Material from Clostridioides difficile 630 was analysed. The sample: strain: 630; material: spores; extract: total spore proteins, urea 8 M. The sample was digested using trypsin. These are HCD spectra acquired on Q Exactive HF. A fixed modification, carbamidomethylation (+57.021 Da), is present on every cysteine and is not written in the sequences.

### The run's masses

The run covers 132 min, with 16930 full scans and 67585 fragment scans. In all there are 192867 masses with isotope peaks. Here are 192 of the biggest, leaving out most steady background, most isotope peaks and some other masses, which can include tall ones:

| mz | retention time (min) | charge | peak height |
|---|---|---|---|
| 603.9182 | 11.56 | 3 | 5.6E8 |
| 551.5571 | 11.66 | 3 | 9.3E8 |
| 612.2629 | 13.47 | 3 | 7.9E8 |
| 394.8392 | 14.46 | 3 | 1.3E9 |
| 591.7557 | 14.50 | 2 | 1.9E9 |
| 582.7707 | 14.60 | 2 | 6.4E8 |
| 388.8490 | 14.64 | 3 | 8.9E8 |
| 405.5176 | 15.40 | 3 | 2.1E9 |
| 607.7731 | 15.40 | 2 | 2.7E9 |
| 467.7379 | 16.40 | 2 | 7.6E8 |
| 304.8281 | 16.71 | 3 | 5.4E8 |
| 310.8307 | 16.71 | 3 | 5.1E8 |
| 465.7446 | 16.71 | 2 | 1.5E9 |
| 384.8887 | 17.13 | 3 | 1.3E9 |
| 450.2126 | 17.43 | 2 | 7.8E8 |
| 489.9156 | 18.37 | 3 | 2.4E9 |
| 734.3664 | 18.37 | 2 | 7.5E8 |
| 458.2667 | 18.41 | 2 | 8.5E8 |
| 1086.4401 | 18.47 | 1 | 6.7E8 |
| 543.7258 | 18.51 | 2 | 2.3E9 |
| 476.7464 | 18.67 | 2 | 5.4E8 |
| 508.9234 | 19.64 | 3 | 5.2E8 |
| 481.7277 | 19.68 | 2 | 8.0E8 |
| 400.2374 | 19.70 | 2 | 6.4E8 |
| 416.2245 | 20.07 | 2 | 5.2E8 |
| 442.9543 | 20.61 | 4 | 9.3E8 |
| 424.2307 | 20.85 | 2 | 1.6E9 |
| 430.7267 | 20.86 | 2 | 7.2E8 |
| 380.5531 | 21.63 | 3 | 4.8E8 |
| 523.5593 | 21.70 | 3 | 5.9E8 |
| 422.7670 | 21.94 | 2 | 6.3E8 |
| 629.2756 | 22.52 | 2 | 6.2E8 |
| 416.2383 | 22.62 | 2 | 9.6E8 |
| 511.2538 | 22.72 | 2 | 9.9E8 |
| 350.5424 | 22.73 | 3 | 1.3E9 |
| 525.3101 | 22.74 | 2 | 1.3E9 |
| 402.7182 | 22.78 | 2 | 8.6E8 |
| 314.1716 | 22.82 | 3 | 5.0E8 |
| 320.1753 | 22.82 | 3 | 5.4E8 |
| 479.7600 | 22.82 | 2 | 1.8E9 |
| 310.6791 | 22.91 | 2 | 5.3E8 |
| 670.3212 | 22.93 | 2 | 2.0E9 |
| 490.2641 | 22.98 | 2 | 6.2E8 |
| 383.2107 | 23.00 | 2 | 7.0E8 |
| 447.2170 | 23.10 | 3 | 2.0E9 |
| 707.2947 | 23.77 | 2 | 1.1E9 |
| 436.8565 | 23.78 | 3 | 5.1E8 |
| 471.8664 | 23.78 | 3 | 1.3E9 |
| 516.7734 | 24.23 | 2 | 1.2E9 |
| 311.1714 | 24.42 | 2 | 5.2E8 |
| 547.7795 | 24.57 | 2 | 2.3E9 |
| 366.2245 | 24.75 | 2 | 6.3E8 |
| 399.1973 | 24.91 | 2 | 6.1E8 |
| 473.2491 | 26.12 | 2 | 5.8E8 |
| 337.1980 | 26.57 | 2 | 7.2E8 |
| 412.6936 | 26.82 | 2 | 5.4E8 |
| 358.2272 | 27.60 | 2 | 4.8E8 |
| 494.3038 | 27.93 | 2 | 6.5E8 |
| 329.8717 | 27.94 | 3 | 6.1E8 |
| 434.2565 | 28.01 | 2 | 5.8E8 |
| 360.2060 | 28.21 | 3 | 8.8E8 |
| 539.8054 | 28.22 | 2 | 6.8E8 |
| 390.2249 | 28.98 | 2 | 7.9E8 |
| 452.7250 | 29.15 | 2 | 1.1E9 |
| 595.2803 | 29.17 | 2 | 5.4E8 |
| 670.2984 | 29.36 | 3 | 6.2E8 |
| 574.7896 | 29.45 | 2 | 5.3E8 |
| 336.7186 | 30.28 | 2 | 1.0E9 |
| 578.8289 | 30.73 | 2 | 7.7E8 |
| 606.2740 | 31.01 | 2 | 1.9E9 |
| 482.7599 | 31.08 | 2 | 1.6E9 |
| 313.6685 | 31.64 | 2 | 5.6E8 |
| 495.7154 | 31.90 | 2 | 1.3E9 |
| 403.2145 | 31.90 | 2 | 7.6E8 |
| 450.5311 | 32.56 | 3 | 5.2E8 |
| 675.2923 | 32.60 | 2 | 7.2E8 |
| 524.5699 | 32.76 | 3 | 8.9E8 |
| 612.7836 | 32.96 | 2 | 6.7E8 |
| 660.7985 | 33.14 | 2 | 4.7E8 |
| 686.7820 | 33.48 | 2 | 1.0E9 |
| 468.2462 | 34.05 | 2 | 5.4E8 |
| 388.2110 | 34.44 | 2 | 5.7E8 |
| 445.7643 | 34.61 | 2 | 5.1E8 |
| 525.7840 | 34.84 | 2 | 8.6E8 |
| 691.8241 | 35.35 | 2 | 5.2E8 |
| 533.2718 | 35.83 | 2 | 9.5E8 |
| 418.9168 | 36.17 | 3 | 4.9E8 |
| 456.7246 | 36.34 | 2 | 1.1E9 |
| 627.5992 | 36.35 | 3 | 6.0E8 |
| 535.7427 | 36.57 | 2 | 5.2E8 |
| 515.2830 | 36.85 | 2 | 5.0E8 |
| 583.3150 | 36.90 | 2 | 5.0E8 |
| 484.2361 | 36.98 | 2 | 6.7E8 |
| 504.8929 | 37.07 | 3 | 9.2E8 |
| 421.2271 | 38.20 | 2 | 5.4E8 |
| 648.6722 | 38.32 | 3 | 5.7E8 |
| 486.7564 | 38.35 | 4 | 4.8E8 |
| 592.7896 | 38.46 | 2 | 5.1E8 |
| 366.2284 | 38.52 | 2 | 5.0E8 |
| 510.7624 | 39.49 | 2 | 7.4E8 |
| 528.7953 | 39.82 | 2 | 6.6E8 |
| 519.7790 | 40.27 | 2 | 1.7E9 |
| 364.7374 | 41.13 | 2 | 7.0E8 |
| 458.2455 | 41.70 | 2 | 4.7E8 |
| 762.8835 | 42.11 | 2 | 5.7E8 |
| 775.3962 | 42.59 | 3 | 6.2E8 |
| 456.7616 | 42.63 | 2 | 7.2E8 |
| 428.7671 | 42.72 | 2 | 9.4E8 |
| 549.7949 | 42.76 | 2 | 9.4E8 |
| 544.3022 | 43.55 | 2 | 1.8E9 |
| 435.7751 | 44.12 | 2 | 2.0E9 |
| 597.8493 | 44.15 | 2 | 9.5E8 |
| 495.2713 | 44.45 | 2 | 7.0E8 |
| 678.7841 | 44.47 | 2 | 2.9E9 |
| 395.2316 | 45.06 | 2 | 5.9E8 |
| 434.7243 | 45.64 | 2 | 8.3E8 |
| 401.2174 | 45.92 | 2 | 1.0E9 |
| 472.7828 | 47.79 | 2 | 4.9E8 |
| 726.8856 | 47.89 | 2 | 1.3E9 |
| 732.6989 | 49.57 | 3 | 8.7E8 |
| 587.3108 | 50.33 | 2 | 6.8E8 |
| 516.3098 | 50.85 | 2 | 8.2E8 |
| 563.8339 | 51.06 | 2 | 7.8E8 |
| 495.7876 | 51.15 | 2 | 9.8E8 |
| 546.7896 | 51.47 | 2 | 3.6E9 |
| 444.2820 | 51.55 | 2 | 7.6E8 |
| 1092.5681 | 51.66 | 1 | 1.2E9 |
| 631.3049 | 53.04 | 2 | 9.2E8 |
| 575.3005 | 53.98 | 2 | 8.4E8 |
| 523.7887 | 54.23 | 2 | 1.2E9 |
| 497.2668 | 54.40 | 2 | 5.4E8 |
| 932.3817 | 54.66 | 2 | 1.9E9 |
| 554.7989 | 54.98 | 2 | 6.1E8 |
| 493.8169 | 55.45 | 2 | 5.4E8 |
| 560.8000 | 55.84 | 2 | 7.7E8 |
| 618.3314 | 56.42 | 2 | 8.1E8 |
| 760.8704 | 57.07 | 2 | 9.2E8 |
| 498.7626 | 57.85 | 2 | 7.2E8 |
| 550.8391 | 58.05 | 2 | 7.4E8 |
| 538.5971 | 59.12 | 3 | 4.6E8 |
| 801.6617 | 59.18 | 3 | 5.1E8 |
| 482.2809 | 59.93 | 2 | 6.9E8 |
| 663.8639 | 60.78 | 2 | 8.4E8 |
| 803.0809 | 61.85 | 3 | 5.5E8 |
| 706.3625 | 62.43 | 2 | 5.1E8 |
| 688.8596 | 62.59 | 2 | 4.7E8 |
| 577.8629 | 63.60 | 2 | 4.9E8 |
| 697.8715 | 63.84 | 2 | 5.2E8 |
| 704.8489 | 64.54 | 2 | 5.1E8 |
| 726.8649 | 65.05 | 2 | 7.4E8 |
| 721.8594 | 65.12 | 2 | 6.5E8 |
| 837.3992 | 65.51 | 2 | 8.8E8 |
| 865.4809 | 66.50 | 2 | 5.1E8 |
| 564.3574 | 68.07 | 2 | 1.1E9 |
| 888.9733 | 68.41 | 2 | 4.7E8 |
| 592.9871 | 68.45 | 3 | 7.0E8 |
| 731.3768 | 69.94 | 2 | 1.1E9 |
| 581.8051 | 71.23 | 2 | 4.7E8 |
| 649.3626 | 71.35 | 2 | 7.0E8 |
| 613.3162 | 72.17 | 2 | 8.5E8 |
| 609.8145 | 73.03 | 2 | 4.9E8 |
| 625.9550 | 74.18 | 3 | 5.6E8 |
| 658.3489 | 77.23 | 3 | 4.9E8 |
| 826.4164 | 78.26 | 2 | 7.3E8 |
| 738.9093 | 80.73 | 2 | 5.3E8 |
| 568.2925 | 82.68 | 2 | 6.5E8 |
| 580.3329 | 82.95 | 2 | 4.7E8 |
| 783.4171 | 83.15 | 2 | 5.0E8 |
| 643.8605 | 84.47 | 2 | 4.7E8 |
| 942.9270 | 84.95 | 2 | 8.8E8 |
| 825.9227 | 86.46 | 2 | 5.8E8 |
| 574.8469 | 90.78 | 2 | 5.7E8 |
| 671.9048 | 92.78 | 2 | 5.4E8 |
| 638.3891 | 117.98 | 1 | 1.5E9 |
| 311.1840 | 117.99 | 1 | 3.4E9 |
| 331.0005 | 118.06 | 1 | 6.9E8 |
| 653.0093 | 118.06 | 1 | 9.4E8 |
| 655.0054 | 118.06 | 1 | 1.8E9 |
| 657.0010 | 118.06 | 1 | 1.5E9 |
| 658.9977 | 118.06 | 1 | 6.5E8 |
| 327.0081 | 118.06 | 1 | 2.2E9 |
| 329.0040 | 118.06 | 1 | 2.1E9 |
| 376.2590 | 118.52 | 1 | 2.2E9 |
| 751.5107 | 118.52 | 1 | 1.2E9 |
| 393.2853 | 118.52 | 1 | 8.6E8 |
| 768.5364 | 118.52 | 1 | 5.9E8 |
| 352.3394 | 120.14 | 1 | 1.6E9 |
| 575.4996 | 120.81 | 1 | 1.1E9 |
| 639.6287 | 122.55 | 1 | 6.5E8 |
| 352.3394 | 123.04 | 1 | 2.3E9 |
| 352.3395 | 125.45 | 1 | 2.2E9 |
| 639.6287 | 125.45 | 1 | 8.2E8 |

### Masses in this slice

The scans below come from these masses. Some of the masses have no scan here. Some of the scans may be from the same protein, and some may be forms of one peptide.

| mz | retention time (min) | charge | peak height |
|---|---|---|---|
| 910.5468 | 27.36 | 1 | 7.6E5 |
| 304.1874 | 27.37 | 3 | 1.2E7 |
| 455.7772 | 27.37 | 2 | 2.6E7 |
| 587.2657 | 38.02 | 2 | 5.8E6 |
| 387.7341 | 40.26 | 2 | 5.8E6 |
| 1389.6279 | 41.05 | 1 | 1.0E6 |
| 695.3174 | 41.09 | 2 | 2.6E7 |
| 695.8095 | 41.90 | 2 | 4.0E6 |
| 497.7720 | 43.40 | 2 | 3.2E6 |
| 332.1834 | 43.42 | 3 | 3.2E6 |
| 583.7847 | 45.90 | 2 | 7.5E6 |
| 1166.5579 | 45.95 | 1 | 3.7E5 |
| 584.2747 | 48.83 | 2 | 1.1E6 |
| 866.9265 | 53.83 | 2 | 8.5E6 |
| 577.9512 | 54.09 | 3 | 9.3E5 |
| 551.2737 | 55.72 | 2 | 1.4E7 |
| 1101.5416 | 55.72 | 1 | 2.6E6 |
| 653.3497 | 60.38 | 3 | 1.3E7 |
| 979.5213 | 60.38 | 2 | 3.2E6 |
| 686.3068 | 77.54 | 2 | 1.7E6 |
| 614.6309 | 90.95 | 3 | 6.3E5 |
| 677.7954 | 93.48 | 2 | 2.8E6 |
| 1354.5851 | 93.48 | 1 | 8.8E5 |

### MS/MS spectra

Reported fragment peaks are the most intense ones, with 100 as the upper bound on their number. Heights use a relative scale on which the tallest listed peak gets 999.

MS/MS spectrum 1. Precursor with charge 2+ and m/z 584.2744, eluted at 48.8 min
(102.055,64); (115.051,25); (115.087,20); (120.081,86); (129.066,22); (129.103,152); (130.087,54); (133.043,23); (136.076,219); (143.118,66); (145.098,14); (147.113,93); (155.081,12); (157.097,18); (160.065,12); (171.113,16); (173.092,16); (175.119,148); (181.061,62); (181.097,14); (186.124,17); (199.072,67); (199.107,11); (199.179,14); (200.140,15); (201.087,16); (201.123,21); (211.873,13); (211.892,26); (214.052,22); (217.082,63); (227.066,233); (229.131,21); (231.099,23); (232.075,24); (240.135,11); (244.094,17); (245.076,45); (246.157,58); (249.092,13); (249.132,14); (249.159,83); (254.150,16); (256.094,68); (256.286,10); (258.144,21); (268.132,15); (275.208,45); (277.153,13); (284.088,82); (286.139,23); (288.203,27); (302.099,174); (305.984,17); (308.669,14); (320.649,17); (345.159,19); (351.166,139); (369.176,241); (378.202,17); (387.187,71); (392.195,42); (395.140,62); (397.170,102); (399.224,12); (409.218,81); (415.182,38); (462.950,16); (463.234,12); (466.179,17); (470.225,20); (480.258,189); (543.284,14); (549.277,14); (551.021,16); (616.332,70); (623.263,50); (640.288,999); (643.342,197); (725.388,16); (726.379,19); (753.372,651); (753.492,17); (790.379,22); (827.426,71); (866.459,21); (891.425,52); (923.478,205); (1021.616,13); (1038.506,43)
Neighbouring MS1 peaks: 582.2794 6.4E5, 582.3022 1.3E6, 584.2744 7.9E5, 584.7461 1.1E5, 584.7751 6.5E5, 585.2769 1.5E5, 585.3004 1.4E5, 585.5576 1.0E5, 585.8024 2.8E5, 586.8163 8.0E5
Top hit: EN[Deamidated]GLICAYAR
Assignment confidence: confident, 99%
Fragment assignments:
- y1, 175.119
- y2, 246.157
- y3, 409.218
- y4, 480.258
- y5, 640.288
- y5^2+, 320.649
- y6, 753.372
- y7, 866.459
- y8, 923.478
- y9, 1038.506
- b2, 245.076
- b3, 302.099
- b4, 415.182
- y2-NH3, 229.131
- y3-NH3, 392.195
- y4-NH3, 463.234
- y5-NH3, 623.263
- b2-H2O, 227.066
- b3-H2O, 284.088
- b4-H2O, 397.170
- a1, 102.055
- a2, 217.082
- a4, 387.187
- int(GL-CO), 143.118
- int(GL), 171.113
- int(CA), 232.075
- int(N[Deamidated]GL), 286.139
- int(ICA), 345.159
- int(CAY), 395.140
- int(N[Deamidated]GLI), 399.224
- int(CAYA), 466.179
- immonium C(cam), 133.043
- immonium Y, 136.076

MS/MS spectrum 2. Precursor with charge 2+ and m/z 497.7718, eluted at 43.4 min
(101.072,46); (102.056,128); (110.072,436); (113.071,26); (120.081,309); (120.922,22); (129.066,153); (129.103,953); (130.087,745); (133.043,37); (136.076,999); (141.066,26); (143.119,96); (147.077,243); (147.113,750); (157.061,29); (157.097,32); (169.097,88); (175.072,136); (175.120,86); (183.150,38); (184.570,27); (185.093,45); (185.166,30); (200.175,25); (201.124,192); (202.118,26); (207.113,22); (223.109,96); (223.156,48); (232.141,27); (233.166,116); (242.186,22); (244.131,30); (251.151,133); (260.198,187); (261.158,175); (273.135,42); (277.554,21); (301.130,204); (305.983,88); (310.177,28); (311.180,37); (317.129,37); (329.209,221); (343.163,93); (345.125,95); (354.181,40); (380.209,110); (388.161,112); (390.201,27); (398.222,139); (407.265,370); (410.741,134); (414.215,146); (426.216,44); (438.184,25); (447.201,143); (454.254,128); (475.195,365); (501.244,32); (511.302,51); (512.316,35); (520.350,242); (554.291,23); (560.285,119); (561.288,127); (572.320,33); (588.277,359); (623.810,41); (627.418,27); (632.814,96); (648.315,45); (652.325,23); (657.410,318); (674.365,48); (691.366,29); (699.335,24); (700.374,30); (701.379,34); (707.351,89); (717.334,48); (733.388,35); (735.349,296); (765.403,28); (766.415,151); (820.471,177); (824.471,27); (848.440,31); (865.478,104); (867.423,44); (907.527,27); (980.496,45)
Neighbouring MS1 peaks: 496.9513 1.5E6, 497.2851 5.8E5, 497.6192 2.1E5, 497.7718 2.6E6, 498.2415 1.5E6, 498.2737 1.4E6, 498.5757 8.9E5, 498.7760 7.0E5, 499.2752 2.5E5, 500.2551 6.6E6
Top hit: SSYHIFLK
Assignment confidence: confident, 99%
Fragment assignments:
- y1, 147.113
- y2, 260.198
- y3, 407.265
- y4, 520.350
- y5, 657.410
- y5^2+, 329.209
- y6, 820.471
- y6^2+, 410.741
- y7^2+, 454.254
- b2, 175.072
- b4, 475.195
- b5, 588.277
- b6, 735.349
- b7, 848.440
- y1-H2O, 129.103
- y1-NH3, 130.087
- y2-H2O, 242.186
- b2-H2O, 157.061
- b6-H2O, 717.334
- a2, 147.077
- a4, 447.201
- a5, 560.285
- a6, 707.351
- int(HI-CO), 223.156
- int(HI), 251.151
- int(YH-CO), 273.135
- int(YH), 301.130
- int(SYH), 388.161
- int(HIF), 398.222
- int(YHI), 414.215
- int(SYHI), 501.244
- int(HIFL), 511.302
- immonium H, 110.072
- immonium F, 120.081
- immonium Y, 136.076

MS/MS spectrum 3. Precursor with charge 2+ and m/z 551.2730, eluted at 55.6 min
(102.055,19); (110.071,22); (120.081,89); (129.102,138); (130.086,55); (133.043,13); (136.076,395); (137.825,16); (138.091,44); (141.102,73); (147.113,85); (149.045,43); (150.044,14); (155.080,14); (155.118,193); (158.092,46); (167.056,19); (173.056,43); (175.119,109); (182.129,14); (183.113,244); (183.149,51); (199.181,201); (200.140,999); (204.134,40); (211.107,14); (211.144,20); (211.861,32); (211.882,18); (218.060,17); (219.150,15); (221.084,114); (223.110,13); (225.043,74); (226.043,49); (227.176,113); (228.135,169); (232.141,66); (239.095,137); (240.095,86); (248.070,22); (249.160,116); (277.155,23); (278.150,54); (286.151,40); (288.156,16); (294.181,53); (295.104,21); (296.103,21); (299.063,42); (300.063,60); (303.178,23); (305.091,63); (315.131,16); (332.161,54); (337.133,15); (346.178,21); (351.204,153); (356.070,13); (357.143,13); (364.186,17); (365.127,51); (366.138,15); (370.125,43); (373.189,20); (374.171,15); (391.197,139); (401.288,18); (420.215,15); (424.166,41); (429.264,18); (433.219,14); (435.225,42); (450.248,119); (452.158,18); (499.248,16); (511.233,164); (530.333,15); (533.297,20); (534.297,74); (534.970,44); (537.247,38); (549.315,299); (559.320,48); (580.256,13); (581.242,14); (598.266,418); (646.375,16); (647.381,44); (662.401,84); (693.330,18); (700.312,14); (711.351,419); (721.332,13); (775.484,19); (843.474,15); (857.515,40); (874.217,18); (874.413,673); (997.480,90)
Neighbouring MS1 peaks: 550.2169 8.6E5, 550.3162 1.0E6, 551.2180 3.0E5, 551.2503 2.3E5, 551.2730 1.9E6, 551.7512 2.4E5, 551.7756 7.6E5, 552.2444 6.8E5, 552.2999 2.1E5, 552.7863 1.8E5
Top hit: NLYLSCGFK
Assignment confidence: confident, 99%
Fragment assignments:
- y1, 147.113
- y2, 294.181
- y3, 351.204
- y4, 511.233
- y5, 598.266
- y6, 711.351
- y7, 874.413
- b2, 228.135
- b3, 391.197
- y1-H2O, 129.102
- y1-NH3, 130.086
- y2-NH3, 277.155
- y5-H2O, 580.256
- y5-NH3, 581.242
- b2-NH3, 211.107
- b3-H2O, 373.189
- b3-NH3, 374.171
- a2, 200.140
- int(CG), 218.060
- int(SC), 248.070
- int(SCG), 305.091
- int(YLS-H2O), 346.178
- int(YLS), 364.186
- int(CGF), 365.127
- int(SCGF), 452.158
- immonium F, 120.081
- immonium C(cam), 133.043
- immonium Y, 136.076

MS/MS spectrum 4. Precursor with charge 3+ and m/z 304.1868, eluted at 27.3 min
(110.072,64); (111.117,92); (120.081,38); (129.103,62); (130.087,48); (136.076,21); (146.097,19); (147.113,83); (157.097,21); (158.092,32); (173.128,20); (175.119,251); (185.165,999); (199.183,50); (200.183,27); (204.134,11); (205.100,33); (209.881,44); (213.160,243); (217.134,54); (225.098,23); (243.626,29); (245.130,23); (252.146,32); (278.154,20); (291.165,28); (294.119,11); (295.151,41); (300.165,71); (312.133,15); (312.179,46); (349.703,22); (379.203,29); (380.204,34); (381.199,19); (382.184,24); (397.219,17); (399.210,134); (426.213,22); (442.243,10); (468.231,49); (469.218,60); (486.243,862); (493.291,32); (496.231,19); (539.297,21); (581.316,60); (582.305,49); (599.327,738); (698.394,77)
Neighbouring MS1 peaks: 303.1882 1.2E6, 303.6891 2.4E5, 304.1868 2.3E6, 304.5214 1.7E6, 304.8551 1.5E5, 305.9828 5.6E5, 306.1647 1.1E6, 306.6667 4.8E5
Top hit: VLVLSSHR
Assignment confidence: confident, 99%
Fragment assignments:
- y1, 175.119
- y2, 312.179
- y3, 399.210
- y4, 486.243
- y4^2+, 243.626
- y5, 599.327
- y5^2+, 300.165
- y6, 698.394
- y6^2+, 349.703
- b2, 213.160
- y1-NH3, 158.092
- y2-NH3, 295.151
- y3-H2O, 381.199
- y3-NH3, 382.184
- y4-H2O, 468.231
- y4-NH3, 469.218
- y5-H2O, 581.316
- y5-NH3, 582.305
- y5-H2O^2+, 291.165
- a2, 185.165
- int(SH), 225.098
- int(SSH-H2O), 294.119
- int(SSH), 312.133
- immonium H, 110.072

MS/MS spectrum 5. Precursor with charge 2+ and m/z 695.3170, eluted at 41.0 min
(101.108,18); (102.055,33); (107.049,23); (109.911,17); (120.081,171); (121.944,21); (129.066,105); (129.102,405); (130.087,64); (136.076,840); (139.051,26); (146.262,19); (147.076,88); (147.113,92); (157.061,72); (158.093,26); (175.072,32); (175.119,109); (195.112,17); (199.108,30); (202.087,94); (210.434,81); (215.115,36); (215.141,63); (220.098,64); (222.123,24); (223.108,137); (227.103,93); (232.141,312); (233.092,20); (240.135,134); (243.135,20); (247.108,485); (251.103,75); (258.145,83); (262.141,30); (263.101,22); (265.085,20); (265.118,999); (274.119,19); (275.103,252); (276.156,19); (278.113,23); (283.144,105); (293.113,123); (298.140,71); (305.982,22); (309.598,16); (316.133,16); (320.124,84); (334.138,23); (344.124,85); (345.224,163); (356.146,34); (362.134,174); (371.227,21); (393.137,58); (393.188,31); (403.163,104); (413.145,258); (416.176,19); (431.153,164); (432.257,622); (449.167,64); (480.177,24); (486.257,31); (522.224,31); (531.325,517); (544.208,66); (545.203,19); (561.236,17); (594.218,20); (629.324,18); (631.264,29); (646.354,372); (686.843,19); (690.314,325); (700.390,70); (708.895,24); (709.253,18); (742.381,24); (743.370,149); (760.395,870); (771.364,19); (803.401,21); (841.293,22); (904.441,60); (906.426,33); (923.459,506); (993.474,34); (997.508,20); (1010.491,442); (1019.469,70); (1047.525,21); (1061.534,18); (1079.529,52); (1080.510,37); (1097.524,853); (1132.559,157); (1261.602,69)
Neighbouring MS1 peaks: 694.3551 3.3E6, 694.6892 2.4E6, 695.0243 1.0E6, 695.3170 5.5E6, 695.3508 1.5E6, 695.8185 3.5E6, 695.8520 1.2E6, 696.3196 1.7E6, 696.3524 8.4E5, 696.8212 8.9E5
Top hit: EYSSYNDVSIGR
Assignment confidence: confident, 99%
Fragment assignments:
- y1, 175.119
- y2, 232.141
- y3, 345.224
- y4, 432.257
- y5, 531.325
- y6, 646.354
- y7, 760.395
- y8, 923.459
- y9, 1010.491
- y10, 1097.524
- b2, 293.113
- y1-NH3, 158.093
- y2-NH3, 215.115
- y6-NH3, 629.324
- y7-H2O, 742.381
- y7-NH3, 743.370
- y8-NH3, 906.426
- b2-H2O, 275.103
- b3-H2O, 362.134
- b4-H2O, 449.167
- b7-H2O, 841.293
- a1, 102.055
- a2, 265.118
- int(SS-CO), 147.076
- int(SS-H2O), 157.061
- int(SS), 175.072
- int(YS-CO), 223.108
- int(YS-H2O), 233.092
- int(SIG-H2O), 240.135
- int(YS), 251.103
- int(SIG), 258.145
- int(YN), 278.113
- int(NDVS), 416.176
- immonium Y, 136.076

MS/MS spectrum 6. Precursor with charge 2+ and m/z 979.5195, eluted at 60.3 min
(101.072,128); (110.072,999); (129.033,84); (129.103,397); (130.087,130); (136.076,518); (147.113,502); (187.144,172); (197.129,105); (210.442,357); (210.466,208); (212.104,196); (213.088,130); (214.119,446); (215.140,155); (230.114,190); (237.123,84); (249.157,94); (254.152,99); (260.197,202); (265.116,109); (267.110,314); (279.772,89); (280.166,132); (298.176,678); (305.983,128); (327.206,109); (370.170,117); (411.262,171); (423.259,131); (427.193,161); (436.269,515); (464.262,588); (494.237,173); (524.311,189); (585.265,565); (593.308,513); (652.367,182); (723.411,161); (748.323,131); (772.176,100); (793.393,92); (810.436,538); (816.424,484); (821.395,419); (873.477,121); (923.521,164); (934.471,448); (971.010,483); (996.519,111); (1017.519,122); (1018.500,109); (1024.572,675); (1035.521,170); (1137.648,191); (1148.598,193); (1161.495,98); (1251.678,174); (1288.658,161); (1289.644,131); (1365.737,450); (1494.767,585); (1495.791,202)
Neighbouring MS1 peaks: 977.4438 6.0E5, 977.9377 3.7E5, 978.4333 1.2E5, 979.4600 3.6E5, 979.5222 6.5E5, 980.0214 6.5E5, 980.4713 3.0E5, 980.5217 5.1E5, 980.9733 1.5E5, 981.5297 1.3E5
Top hit: VNLHENNITLSAQTYIK
Assignment confidence: confident, 99%
Fragment assignments:
- y1, 147.113
- y2, 260.197
- y3, 423.259
- y4, 524.311
- y5, 652.367
- y6, 723.411
- y7, 810.436
- y8, 923.521
- y9, 1024.572
- y10, 1137.648
- y11, 1251.678
- y12, 1365.737
- y13, 1494.767
- y14^2+, 816.424
- b2, 214.119
- b3, 327.206
- b4, 464.262
- b5, 593.308
- b7, 821.395
- b8, 934.471
- b9, 1035.521
- b10, 1148.598
- y1-H2O, 129.103
- y1-NH3, 130.087
- b9-H2O, 1017.519
- b9-NH3, 1018.500
- b12-H2O, 1288.658
- b12-NH3, 1289.644
- a4, 436.269
- a7, 793.393
- precursor-NH3^2+, 971.010
- int(IT-CO), 187.144
- int(IT-H2O), 197.129
- int(QT-H2O), 212.104
- int(IT), 215.140
- int(QT), 230.114
- int(TY-CO), 237.123
- int(TY), 265.116
- int(HE), 267.110
- int(NLHE), 494.237
- immonium Q, 101.072
- immonium H, 110.072
- immonium Y, 136.076

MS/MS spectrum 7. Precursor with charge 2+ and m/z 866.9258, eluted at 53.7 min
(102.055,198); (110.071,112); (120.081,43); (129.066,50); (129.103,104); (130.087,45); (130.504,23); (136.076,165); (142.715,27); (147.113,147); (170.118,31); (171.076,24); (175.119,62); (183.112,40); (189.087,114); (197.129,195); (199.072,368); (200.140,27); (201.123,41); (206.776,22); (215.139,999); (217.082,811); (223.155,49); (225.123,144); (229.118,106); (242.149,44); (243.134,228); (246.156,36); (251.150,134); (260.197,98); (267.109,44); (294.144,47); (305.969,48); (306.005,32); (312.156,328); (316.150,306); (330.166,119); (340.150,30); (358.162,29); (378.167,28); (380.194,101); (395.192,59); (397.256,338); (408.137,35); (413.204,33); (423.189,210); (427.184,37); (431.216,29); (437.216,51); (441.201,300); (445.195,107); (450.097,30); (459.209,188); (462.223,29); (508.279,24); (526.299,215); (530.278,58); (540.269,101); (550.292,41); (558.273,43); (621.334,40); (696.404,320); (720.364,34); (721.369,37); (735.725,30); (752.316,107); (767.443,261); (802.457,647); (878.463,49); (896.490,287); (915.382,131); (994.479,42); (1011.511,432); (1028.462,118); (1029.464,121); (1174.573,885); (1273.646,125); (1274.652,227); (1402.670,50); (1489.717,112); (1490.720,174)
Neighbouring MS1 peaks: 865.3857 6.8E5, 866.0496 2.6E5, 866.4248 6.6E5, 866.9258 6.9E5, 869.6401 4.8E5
Top hit: EISEVYDEAGIEHIK at M+1
Assignment confidence: confident, 99%
Fragment assignments:
- y1, 147.113
- y2, 260.197
- y3, 397.256
- y4, 526.299
- y6, 696.404
- y7, 767.443
- y8, 896.490
- y9, 1011.511
- y10, 1174.573
- y11, 1273.646
- y13, 1489.717
- b2, 243.134
- b3, 330.166
- b4, 459.209
- b5, 558.273
- y1-H2O, 129.103
- y1-NH3, 130.087
- y9-NH3, 994.479
- b2-H2O, 225.123
- b3-H2O, 312.156
- b4-H2O, 441.201
- b5-H2O, 540.269
- a1, 102.055
- a2, 215.139
- a4, 431.216
- int(AG), 129.066
- int(IS-H2O), 183.112
- int(SE-CO), 189.087
- int(SE-H2O), 199.072
- int(IS), 201.123
- int(SE), 217.082
- int(HI-CO), 223.155
- int(EV), 229.118
- int(AGI), 242.149
- int(HI), 251.150
- int(EH), 267.109
- int(SEV), 316.150
- int(VYD), 378.167
- int(IEH), 380.194
- int(GIEH), 437.216
- immonium H, 110.071
- immonium Y, 136.076
- y11 iso1, 1274.652
- y13 iso1, 1490.720

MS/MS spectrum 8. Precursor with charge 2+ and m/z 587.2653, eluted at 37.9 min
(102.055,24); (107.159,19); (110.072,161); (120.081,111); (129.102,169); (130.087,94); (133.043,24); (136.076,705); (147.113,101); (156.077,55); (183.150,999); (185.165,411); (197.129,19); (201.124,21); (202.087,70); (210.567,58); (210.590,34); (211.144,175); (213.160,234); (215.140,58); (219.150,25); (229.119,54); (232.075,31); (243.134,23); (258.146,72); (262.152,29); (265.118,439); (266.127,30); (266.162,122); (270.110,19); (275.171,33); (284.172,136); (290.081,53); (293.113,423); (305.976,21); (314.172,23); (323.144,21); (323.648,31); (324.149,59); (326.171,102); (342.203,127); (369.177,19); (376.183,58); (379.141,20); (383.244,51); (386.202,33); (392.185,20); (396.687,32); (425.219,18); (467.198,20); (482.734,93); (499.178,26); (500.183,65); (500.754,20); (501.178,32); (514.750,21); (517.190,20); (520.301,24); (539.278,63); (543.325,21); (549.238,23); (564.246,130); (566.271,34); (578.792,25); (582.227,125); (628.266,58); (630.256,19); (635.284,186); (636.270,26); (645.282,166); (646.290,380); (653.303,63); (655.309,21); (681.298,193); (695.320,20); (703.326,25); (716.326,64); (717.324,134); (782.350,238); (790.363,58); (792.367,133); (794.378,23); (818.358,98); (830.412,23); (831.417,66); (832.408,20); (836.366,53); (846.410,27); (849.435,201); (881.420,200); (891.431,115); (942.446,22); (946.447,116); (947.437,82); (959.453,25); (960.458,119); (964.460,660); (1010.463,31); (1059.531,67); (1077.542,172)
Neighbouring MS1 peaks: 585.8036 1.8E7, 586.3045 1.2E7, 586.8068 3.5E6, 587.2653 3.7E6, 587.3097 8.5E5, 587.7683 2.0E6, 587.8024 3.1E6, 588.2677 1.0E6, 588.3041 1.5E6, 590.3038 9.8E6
Top hit: YEVFACEQK
Assignment confidence: confident, 99%
Fragment assignments:
- y1, 147.113
- y2, 275.171
- y4, 564.246
- y5, 635.284
- y6, 782.350
- y7, 881.420
- y8, 1010.463
- b2, 293.113
- b3, 392.185
- y1-H2O, 129.102
- y1-NH3, 130.087
- y2-NH3, 258.146
- y3-H2O, 386.202
- a2, 265.118
- int(FAC), 379.141
- immonium E, 102.055
- immonium F, 120.081
- immonium C(cam), 133.043
- immonium Y, 136.076
Likely co-fragmented peptide: LVEIAPGDNDK/2 at m/z 585.80, with b2 213.160, b3 342.203, y3 376.183, y6 645.282, y7 716.326

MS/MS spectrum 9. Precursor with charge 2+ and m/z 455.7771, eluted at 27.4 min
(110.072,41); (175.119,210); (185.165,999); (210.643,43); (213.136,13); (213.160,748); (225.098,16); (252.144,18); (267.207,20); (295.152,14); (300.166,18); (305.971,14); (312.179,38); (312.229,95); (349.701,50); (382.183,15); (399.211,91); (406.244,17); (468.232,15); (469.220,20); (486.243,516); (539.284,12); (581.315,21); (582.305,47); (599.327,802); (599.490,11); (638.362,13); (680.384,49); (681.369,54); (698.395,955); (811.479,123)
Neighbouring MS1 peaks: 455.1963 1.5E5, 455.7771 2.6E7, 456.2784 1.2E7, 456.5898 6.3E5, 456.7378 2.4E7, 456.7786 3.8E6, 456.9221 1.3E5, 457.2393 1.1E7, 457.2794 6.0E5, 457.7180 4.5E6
Same neutral mass as scan 4, at another charge and at about the same time. Recurring here: that scan's y1, y2, y3, y4, y5, y5^2+, y6 and y6^2+.
Top hit: VLVLSSHR
Assignment confidence: confident, 99%
Fragment assignments:
- y1, 175.119
- y2, 312.179
- y3, 399.211
- y4, 486.243
- y5, 599.327
- y5^2+, 300.166
- y6, 698.395
- y6^2+, 349.701
- y7, 811.479
- y7^2+, 406.244
- b2, 213.160
- b3, 312.229
- y2-NH3, 295.152
- y3-NH3, 382.183
- y4-H2O, 468.232
- y4-NH3, 469.220
- y5-H2O, 581.315
- y5-NH3, 582.305
- y6-H2O, 680.384
- y6-NH3, 681.369
- a2, 185.165
- int(SH), 225.098
- immonium H, 110.072

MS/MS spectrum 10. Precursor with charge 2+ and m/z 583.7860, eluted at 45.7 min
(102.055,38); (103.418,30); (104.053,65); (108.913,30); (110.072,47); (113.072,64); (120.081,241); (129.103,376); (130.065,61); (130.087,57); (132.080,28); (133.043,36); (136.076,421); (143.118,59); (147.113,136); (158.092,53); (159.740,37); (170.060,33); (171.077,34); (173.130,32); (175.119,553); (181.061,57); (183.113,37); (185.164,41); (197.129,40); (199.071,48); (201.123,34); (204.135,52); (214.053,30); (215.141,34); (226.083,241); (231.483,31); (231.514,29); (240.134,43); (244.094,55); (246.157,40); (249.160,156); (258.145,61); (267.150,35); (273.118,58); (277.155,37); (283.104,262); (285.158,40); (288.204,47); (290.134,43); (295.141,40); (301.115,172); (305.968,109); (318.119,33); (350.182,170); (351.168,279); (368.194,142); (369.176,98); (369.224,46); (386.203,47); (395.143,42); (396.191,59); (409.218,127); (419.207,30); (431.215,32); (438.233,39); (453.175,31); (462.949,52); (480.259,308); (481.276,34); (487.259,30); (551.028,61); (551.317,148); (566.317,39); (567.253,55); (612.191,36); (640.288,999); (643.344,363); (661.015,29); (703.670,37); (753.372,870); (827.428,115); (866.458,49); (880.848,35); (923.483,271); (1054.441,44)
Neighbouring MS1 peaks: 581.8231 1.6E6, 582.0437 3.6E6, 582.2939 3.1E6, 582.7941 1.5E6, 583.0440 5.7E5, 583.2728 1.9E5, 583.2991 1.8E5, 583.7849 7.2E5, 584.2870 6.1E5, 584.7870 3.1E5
Compared with scan 1, this peptide measures about 0.98 Da lighter. Shared peaks include that scan's y1, y2, y3, y4, y5, y6, y7 and y8. Shifted by that mass: scan 1's b2 to 244.094, b3 to 301.115.
Top hit: ENGLICAYAR
Assignment confidence: confident, 99%
Fragment assignments:
- y1, 175.119
- y2, 246.157
- y3, 409.218
- y4, 480.259
- y5, 640.288
- y6, 753.372
- y7, 866.458
- y8, 923.483
- b2, 244.094
- b3, 301.115
- y1-NH3, 158.092
- b2-H2O, 226.083
- b3-H2O, 283.104
- b4-H2O, 396.191
- a1, 102.055
- a3, 273.118
- int(NGL), 285.158
- immonium C(cam), 133.043
- immonium Y, 136.076

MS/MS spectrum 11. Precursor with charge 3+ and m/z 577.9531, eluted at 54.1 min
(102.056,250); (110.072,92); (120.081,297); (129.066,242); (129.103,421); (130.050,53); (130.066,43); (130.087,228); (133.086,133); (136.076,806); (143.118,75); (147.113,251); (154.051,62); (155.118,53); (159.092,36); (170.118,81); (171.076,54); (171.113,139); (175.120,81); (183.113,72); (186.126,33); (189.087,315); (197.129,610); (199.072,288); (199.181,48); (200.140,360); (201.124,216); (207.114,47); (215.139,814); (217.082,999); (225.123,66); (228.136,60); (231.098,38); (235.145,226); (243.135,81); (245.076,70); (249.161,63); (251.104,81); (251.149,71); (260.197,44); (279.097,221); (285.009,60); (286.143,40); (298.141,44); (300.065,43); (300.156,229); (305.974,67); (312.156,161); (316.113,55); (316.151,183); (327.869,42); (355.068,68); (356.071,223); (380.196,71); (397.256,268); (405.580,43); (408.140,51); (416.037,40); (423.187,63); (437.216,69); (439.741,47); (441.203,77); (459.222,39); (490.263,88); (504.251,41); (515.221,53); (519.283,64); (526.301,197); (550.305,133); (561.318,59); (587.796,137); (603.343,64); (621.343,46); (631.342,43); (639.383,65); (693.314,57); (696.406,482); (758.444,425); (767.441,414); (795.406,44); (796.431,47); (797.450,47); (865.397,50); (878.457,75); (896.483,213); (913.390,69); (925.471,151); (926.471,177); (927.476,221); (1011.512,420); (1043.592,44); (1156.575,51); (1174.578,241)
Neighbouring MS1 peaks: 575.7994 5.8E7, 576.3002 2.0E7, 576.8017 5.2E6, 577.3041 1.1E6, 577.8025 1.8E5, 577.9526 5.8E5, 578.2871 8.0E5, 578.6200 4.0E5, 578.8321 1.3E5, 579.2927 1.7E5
Top hit: EISEVYDEAGIEHIK
Assignment confidence: confident, 99%
Fragment assignments:
- y1, 147.113
- y2, 260.197
- y3, 397.256
- y4, 526.301
- y5, 639.383
- y6, 696.406
- y7, 767.441
- y8, 896.483
- y9, 1011.512
- y10, 1174.578
- y10^2+, 587.796
- b2, 243.135
- y1-H2O, 129.103
- y1-NH3, 130.087
- y8-H2O^2+, 439.741
- y10-H2O, 1156.575
- b2-H2O, 225.123
- b3-H2O, 312.156
- b4-H2O, 441.203
- a1, 102.056
- a2, 215.139
- int(SEV-H2O), 298.141
- int(GIE), 300.156
- int(DEA), 316.113
- int(SEV), 316.151
- int(IEH), 380.196
- int(YDE), 408.140
- int(GIEH), 437.216
- immonium H, 110.072
- immonium Y, 136.076

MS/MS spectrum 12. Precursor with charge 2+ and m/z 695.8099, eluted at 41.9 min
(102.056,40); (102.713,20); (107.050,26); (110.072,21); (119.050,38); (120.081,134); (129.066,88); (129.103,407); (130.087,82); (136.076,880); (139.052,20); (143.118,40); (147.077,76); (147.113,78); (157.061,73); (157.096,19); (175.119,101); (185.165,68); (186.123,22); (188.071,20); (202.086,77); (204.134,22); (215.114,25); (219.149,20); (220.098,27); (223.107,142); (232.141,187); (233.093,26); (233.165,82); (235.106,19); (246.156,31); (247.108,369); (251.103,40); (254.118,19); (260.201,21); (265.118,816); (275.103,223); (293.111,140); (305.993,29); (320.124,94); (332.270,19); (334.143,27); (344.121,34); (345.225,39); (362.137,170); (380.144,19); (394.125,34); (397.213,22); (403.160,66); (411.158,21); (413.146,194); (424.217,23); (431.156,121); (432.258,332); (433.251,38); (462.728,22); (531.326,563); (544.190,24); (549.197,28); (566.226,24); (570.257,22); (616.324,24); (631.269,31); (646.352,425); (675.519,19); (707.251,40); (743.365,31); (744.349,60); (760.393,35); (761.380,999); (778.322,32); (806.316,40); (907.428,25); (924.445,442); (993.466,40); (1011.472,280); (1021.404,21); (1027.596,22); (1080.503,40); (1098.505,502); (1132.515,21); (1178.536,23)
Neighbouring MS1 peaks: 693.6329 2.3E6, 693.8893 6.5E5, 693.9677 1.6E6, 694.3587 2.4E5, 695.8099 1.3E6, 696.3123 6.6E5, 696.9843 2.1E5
Against scan 5, the neutral mass is about 0.99 Da heavier. Shared peaks include scan 5's b2, y1, y2, y3, y4, y5 and y6. Moved by the same mass: scan 5's y7 to 761.380, y8 to 924.445, y9 to 1011.472, y10 to 1098.505.
Top hit: EYSSYN[Deamidated]DVSIGR
Assignment confidence: confident, 99%
Fragment assignments:
- y1, 175.119
- y2, 232.141
- y3, 345.225
- y4, 432.258
- y5, 531.326
- y6, 646.352
- y7, 761.380
- y8, 924.445
- y8^2+, 462.728
- y9, 1011.472
- y10, 1098.505
- b2, 293.111
- b3, 380.144
- y2-NH3, 215.114
- y7-H2O, 743.365
- y7-NH3, 744.349
- y8-NH3, 907.428
- y9-H2O, 993.466
- y10-H2O, 1080.503
- b2-H2O, 275.103
- b3-H2O, 362.137
- a1, 102.056
- a2, 265.118
- int(YS-CO), 223.107
- int(YS-H2O), 233.093
- int(YS), 251.103
- int(YN[Deamidated]D), 394.125
- immonium Y, 136.076

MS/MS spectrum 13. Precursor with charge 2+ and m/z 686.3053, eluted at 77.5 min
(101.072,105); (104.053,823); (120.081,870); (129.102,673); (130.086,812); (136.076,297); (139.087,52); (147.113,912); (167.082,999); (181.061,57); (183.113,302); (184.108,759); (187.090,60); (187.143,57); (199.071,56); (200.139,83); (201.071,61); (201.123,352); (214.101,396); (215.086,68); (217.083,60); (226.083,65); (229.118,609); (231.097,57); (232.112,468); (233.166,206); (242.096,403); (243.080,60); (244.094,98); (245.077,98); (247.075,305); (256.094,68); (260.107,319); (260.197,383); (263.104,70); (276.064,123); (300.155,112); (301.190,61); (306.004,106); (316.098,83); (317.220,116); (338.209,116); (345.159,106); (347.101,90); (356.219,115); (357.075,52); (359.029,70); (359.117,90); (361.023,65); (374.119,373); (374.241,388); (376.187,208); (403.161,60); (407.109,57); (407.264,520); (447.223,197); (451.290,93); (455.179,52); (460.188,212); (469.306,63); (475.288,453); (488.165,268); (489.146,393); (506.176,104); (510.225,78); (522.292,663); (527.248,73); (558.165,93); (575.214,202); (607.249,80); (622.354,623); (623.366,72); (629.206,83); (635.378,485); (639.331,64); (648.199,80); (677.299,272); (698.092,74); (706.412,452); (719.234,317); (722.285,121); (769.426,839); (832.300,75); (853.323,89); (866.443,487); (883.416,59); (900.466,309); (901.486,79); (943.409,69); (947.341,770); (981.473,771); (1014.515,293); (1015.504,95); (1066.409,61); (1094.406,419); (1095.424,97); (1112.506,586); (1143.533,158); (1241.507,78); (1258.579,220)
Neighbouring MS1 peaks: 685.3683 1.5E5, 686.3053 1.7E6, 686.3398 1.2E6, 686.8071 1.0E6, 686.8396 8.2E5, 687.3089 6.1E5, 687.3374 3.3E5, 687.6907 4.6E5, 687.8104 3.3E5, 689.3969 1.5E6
Top hit: QMMDCAIDFIK
Assignment confidence: probable, 90%
Fragment assignments:
- y1, 147.113
- y2, 260.197
- y3, 407.264
- y4, 522.292
- y5, 635.378
- y6, 706.412
- y7, 866.443
- y8, 981.473
- y9, 1112.506
- b2, 260.107
- b4, 506.176
- y1-H2O, 129.102
- y1-NH3, 130.086
- b2-H2O, 242.096
- b2-NH3, 243.080
- b3-NH3, 374.119
- b4-H2O, 488.165
- b4-NH3, 489.146
- b5-H2O, 648.199
- b6-H2O, 719.234
- b8-H2O, 947.341
- b9-H2O, 1094.406
- a1, 101.072
- a2, 232.112
- precursor-H2O^2+, 677.299
- int(MD), 247.075
- int(DF), 263.104
- int(DC), 276.064
- int(AID), 300.155
- int(CAI), 345.159
- int(DCA), 347.101
- int(IDF), 376.187
- int(AIDF), 447.223
- int(DCAI), 460.188
- immonium M, 104.053
- immonium F, 120.081
Likely co-fragmented peptide: LDENMFFTGGIK/2 at m/z 686.33, with b2 229.118, y3 317.220, y4 374.241, y5 475.288, y6 622.354, y7 769.426, y8 900.466, y9 1014.515, y11 1258.579

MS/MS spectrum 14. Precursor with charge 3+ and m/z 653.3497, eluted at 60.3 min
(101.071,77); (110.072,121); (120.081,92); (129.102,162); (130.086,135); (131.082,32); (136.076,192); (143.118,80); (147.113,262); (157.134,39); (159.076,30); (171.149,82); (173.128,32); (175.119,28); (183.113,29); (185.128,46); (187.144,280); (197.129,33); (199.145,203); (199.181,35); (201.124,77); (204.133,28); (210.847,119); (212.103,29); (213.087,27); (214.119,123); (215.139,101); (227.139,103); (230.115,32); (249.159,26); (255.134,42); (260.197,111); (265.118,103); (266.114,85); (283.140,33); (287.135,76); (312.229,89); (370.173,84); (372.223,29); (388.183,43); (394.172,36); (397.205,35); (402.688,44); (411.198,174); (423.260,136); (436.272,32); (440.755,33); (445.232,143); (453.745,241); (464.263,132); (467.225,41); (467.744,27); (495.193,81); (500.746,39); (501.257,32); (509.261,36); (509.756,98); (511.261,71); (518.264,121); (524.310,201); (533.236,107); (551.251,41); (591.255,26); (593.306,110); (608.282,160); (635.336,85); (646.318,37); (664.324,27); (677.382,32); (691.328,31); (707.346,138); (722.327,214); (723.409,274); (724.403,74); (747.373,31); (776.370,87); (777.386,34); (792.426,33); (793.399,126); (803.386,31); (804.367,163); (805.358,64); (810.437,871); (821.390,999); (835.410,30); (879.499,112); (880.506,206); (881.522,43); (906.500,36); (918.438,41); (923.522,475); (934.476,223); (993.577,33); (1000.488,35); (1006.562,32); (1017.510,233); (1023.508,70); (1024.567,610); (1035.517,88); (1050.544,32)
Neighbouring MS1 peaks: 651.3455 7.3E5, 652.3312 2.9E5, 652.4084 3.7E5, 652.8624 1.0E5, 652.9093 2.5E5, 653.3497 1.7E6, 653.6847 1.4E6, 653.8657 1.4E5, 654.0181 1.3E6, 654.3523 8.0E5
Same neutral mass as scan 6, in a different charge state and at about the same time. Shared peaks include scan 6's y1, y2, y3, y4, y6, y7, y8 and y9.
Top hit: VNLHENNITLSAQTYIK
Assignment confidence: confident, 99%
Fragment assignments:
- y1, 147.113
- y2, 260.197
- y3, 423.260
- y4, 524.310
- y6, 723.409
- y7, 810.437
- y8, 923.522
- y9, 1024.567
- b2, 214.119
- b4, 464.263
- b5, 593.306
- b6, 707.346
- b7, 821.390
- b7^2+, 411.198
- b8, 934.476
- b8^2+, 467.744
- b9, 1035.517
- b9^2+, 518.264
- y1-H2O, 129.102
- y1-NH3, 130.086
- y5-NH3, 635.336
- y7-H2O, 792.426
- y7-NH3^2+, 397.205
- y8-NH3, 906.500
- y8-NH3^2+, 453.745
- y9-H2O, 1006.562
- b7-H2O, 803.386
- b7-NH3, 804.367
- b7-NH3^2+, 402.688
- b9-H2O, 1017.510
- b9-H2O^2+, 509.261
- b9-NH3^2+, 509.756
- a7, 793.399
- int(SA-CO), 131.082
- int(SA), 159.076
- int(LS-CO), 173.128
- int(LS-H2O), 183.113
- int(IT-CO), 187.144
- int(IT-H2O), 197.129
- int(LS), 201.124
- int(QT-H2O), 212.103
- int(IT), 215.139
- int(QT), 230.115
- int(TY), 265.118
- int(SAQ), 287.135
- int(SAQT), 388.183
- int(HENN), 495.193
- immonium Q, 101.071
- immonium H, 110.072
- immonium Y, 136.076

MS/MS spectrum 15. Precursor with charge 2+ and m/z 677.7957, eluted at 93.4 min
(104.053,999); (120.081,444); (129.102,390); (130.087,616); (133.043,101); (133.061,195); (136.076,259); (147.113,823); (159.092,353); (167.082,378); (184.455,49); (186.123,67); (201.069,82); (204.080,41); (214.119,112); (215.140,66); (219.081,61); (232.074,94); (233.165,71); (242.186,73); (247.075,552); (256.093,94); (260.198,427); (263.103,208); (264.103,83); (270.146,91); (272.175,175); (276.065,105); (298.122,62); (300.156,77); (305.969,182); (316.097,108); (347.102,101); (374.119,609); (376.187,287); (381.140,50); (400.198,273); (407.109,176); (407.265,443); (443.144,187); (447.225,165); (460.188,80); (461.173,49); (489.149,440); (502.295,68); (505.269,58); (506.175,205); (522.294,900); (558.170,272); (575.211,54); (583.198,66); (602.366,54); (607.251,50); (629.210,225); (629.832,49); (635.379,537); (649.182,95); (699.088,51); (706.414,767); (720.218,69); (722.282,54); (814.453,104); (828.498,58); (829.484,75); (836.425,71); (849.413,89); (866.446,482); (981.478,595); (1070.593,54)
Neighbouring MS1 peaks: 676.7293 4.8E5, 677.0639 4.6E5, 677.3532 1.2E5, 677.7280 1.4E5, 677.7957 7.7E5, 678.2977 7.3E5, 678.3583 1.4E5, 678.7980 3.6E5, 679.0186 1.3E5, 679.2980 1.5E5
Relative to scan 13, this peptide measures about 17.02 Da lighter. Recurring here: scan 13's y1, y2, y3, y4, y5, y6, y7 and y8. Shifted by that mass: scan 13's b4 to 489.149.
Top hit: [Gln->pyro-Glu]-QMMDCAIDFIK
Assignment confidence: confident, 99%
Fragment assignments:
- y1, 147.113
- y2, 260.198
- y3, 407.265
- y4, 522.294
- y5, 635.379
- y6, 706.414
- y7, 866.446
- y8, 981.478
- b3, 374.119
- b4, 489.149
- b5, 649.182
- b6, 720.218
- y1-H2O, 129.102
- y1-NH3, 130.087
- y2-H2O, 242.186
- y4-NH3, 505.269
- y7-NH3, 849.413
- int(CA-CO), 204.080
- int(MD-CO), 219.081
- int(CA), 232.074
- int(MD), 247.075
- int(DF), 263.103
- int(DC), 276.065
- int(AID), 300.156
- int(DCA), 347.102
- int(IDF), 376.187
- int(MDC), 407.109
- int(AIDF), 447.225
- int(DCAI), 460.188
- immonium M, 104.053
- immonium F, 120.081
- immonium C(cam), 133.043

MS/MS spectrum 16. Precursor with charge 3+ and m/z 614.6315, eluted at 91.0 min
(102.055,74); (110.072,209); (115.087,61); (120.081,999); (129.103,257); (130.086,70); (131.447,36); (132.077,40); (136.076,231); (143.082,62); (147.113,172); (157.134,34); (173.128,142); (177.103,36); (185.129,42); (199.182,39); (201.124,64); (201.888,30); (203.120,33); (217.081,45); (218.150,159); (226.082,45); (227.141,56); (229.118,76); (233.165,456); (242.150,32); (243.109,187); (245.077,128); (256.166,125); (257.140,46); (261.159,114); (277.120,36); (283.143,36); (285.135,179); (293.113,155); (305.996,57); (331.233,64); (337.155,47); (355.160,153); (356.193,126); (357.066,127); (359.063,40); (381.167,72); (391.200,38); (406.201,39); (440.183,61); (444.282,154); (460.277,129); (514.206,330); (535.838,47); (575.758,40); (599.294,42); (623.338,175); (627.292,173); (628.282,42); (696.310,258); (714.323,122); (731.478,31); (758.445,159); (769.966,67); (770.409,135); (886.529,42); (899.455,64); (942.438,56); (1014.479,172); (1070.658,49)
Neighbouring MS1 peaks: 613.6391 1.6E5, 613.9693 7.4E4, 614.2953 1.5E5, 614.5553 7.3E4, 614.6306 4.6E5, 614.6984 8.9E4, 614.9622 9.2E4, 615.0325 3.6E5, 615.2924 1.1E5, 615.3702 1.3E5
Top hit: HFNDLSLDEFYEIAK at M+1
Assignment confidence: confident, 99%
Fragment assignments:
- y1, 147.113
- y2, 218.150
- y3, 331.233
- y4, 460.277
- y5, 623.338
- y6, 770.409
- y7, 899.455
- y8, 1014.479
- b2, 285.135
- b4, 514.206
- b5, 627.292
- b6, 714.323
- b8, 942.438
- y1-H2O, 129.103
- y1-NH3, 130.086
- y2-NH3, 201.124
- y10-NH3^2+, 599.294
- b3-H2O, 381.167
- b6-H2O, 696.310
- a2, 257.140
- int(IA-CO), 157.134
- int(IA), 185.129
- int(DE-CO), 217.081
- int(DL), 229.118
- int(DE), 245.077
- int(EF), 277.120
- int(YE), 293.113
- int(EFY), 440.183
- immonium E, 102.055
- immonium H, 110.072
- immonium F, 120.081
- immonium Y, 136.076

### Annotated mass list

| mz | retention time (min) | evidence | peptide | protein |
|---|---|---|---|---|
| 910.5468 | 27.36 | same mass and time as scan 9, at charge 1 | VLVLSSHR | Acyltransferase (Q18C37) |
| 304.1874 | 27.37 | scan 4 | VLVLSSHR | Acyltransferase (Q18C37) |
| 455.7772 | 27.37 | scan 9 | VLVLSSHR | Acyltransferase (Q18C37) |
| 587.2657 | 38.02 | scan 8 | YEVFACEQK | Acyltransferase (Q18C37) |
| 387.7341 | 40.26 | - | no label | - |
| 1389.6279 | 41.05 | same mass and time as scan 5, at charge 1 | EYSSYNDVSIGR | Acyltransferase (Q18C37) |
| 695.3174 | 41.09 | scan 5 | EYSSYNDVSIGR | Acyltransferase (Q18C37) |
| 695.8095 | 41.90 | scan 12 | EYSSYN[Deamidated]DVSIGR | Acyltransferase (Q18C37) |
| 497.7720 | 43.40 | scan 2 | SSYHIFLK | Acyltransferase (Q18C37) |
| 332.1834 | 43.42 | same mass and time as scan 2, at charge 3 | SSYHIFLK | Acyltransferase (Q18C37) |
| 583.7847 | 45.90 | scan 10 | ENGLICAYAR | Acyltransferase (Q18C37) |
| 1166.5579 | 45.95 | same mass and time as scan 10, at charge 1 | ENGLICAYAR | Acyltransferase (Q18C37) |
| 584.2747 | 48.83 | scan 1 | EN[Deamidated]GLICAYAR | Acyltransferase (Q18C37) |
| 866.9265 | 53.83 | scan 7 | EISEVYDEAGIEHIK at M+1 | Acyltransferase (Q18C37) |
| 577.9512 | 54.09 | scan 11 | EISEVYDEAGIEHIK | Acyltransferase (Q18C37) |
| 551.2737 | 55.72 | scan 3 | NLYLSCGFK | Acyltransferase (Q18C37) |
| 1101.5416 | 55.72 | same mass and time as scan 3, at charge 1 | NLYLSCGFK | Acyltransferase (Q18C37) |
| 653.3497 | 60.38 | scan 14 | VNLHENNITLSAQTYIK | Acyltransferase (Q18C37) |
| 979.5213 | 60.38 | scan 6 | VNLHENNITLSAQTYIK | Acyltransferase (Q18C37) |
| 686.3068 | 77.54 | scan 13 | QMMDCAIDFIK | Acyltransferase (Q18C37) |
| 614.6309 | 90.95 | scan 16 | HFNDLSLDEFYEIAK at M+1 | Acyltransferase (Q18C37) |
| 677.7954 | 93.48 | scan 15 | [Gln->pyro-Glu]-QMMDCAIDFIK | Acyltransferase (Q18C37) |
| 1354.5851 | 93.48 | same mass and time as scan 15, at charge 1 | [Gln->pyro-Glu]-QMMDCAIDFIK | Acyltransferase (Q18C37) |

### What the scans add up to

- Scans 1, 2, 3, 4, 5, 6, 7, 8, 9, 10, 11, 12, 13, 14, 15 and 16: 10 peptides of Acyltransferase (CD630_15190, Q18C37). These scans cover residues 6-20, 23-31, 44-61, 66-85 and 92-143 of its 146 residues.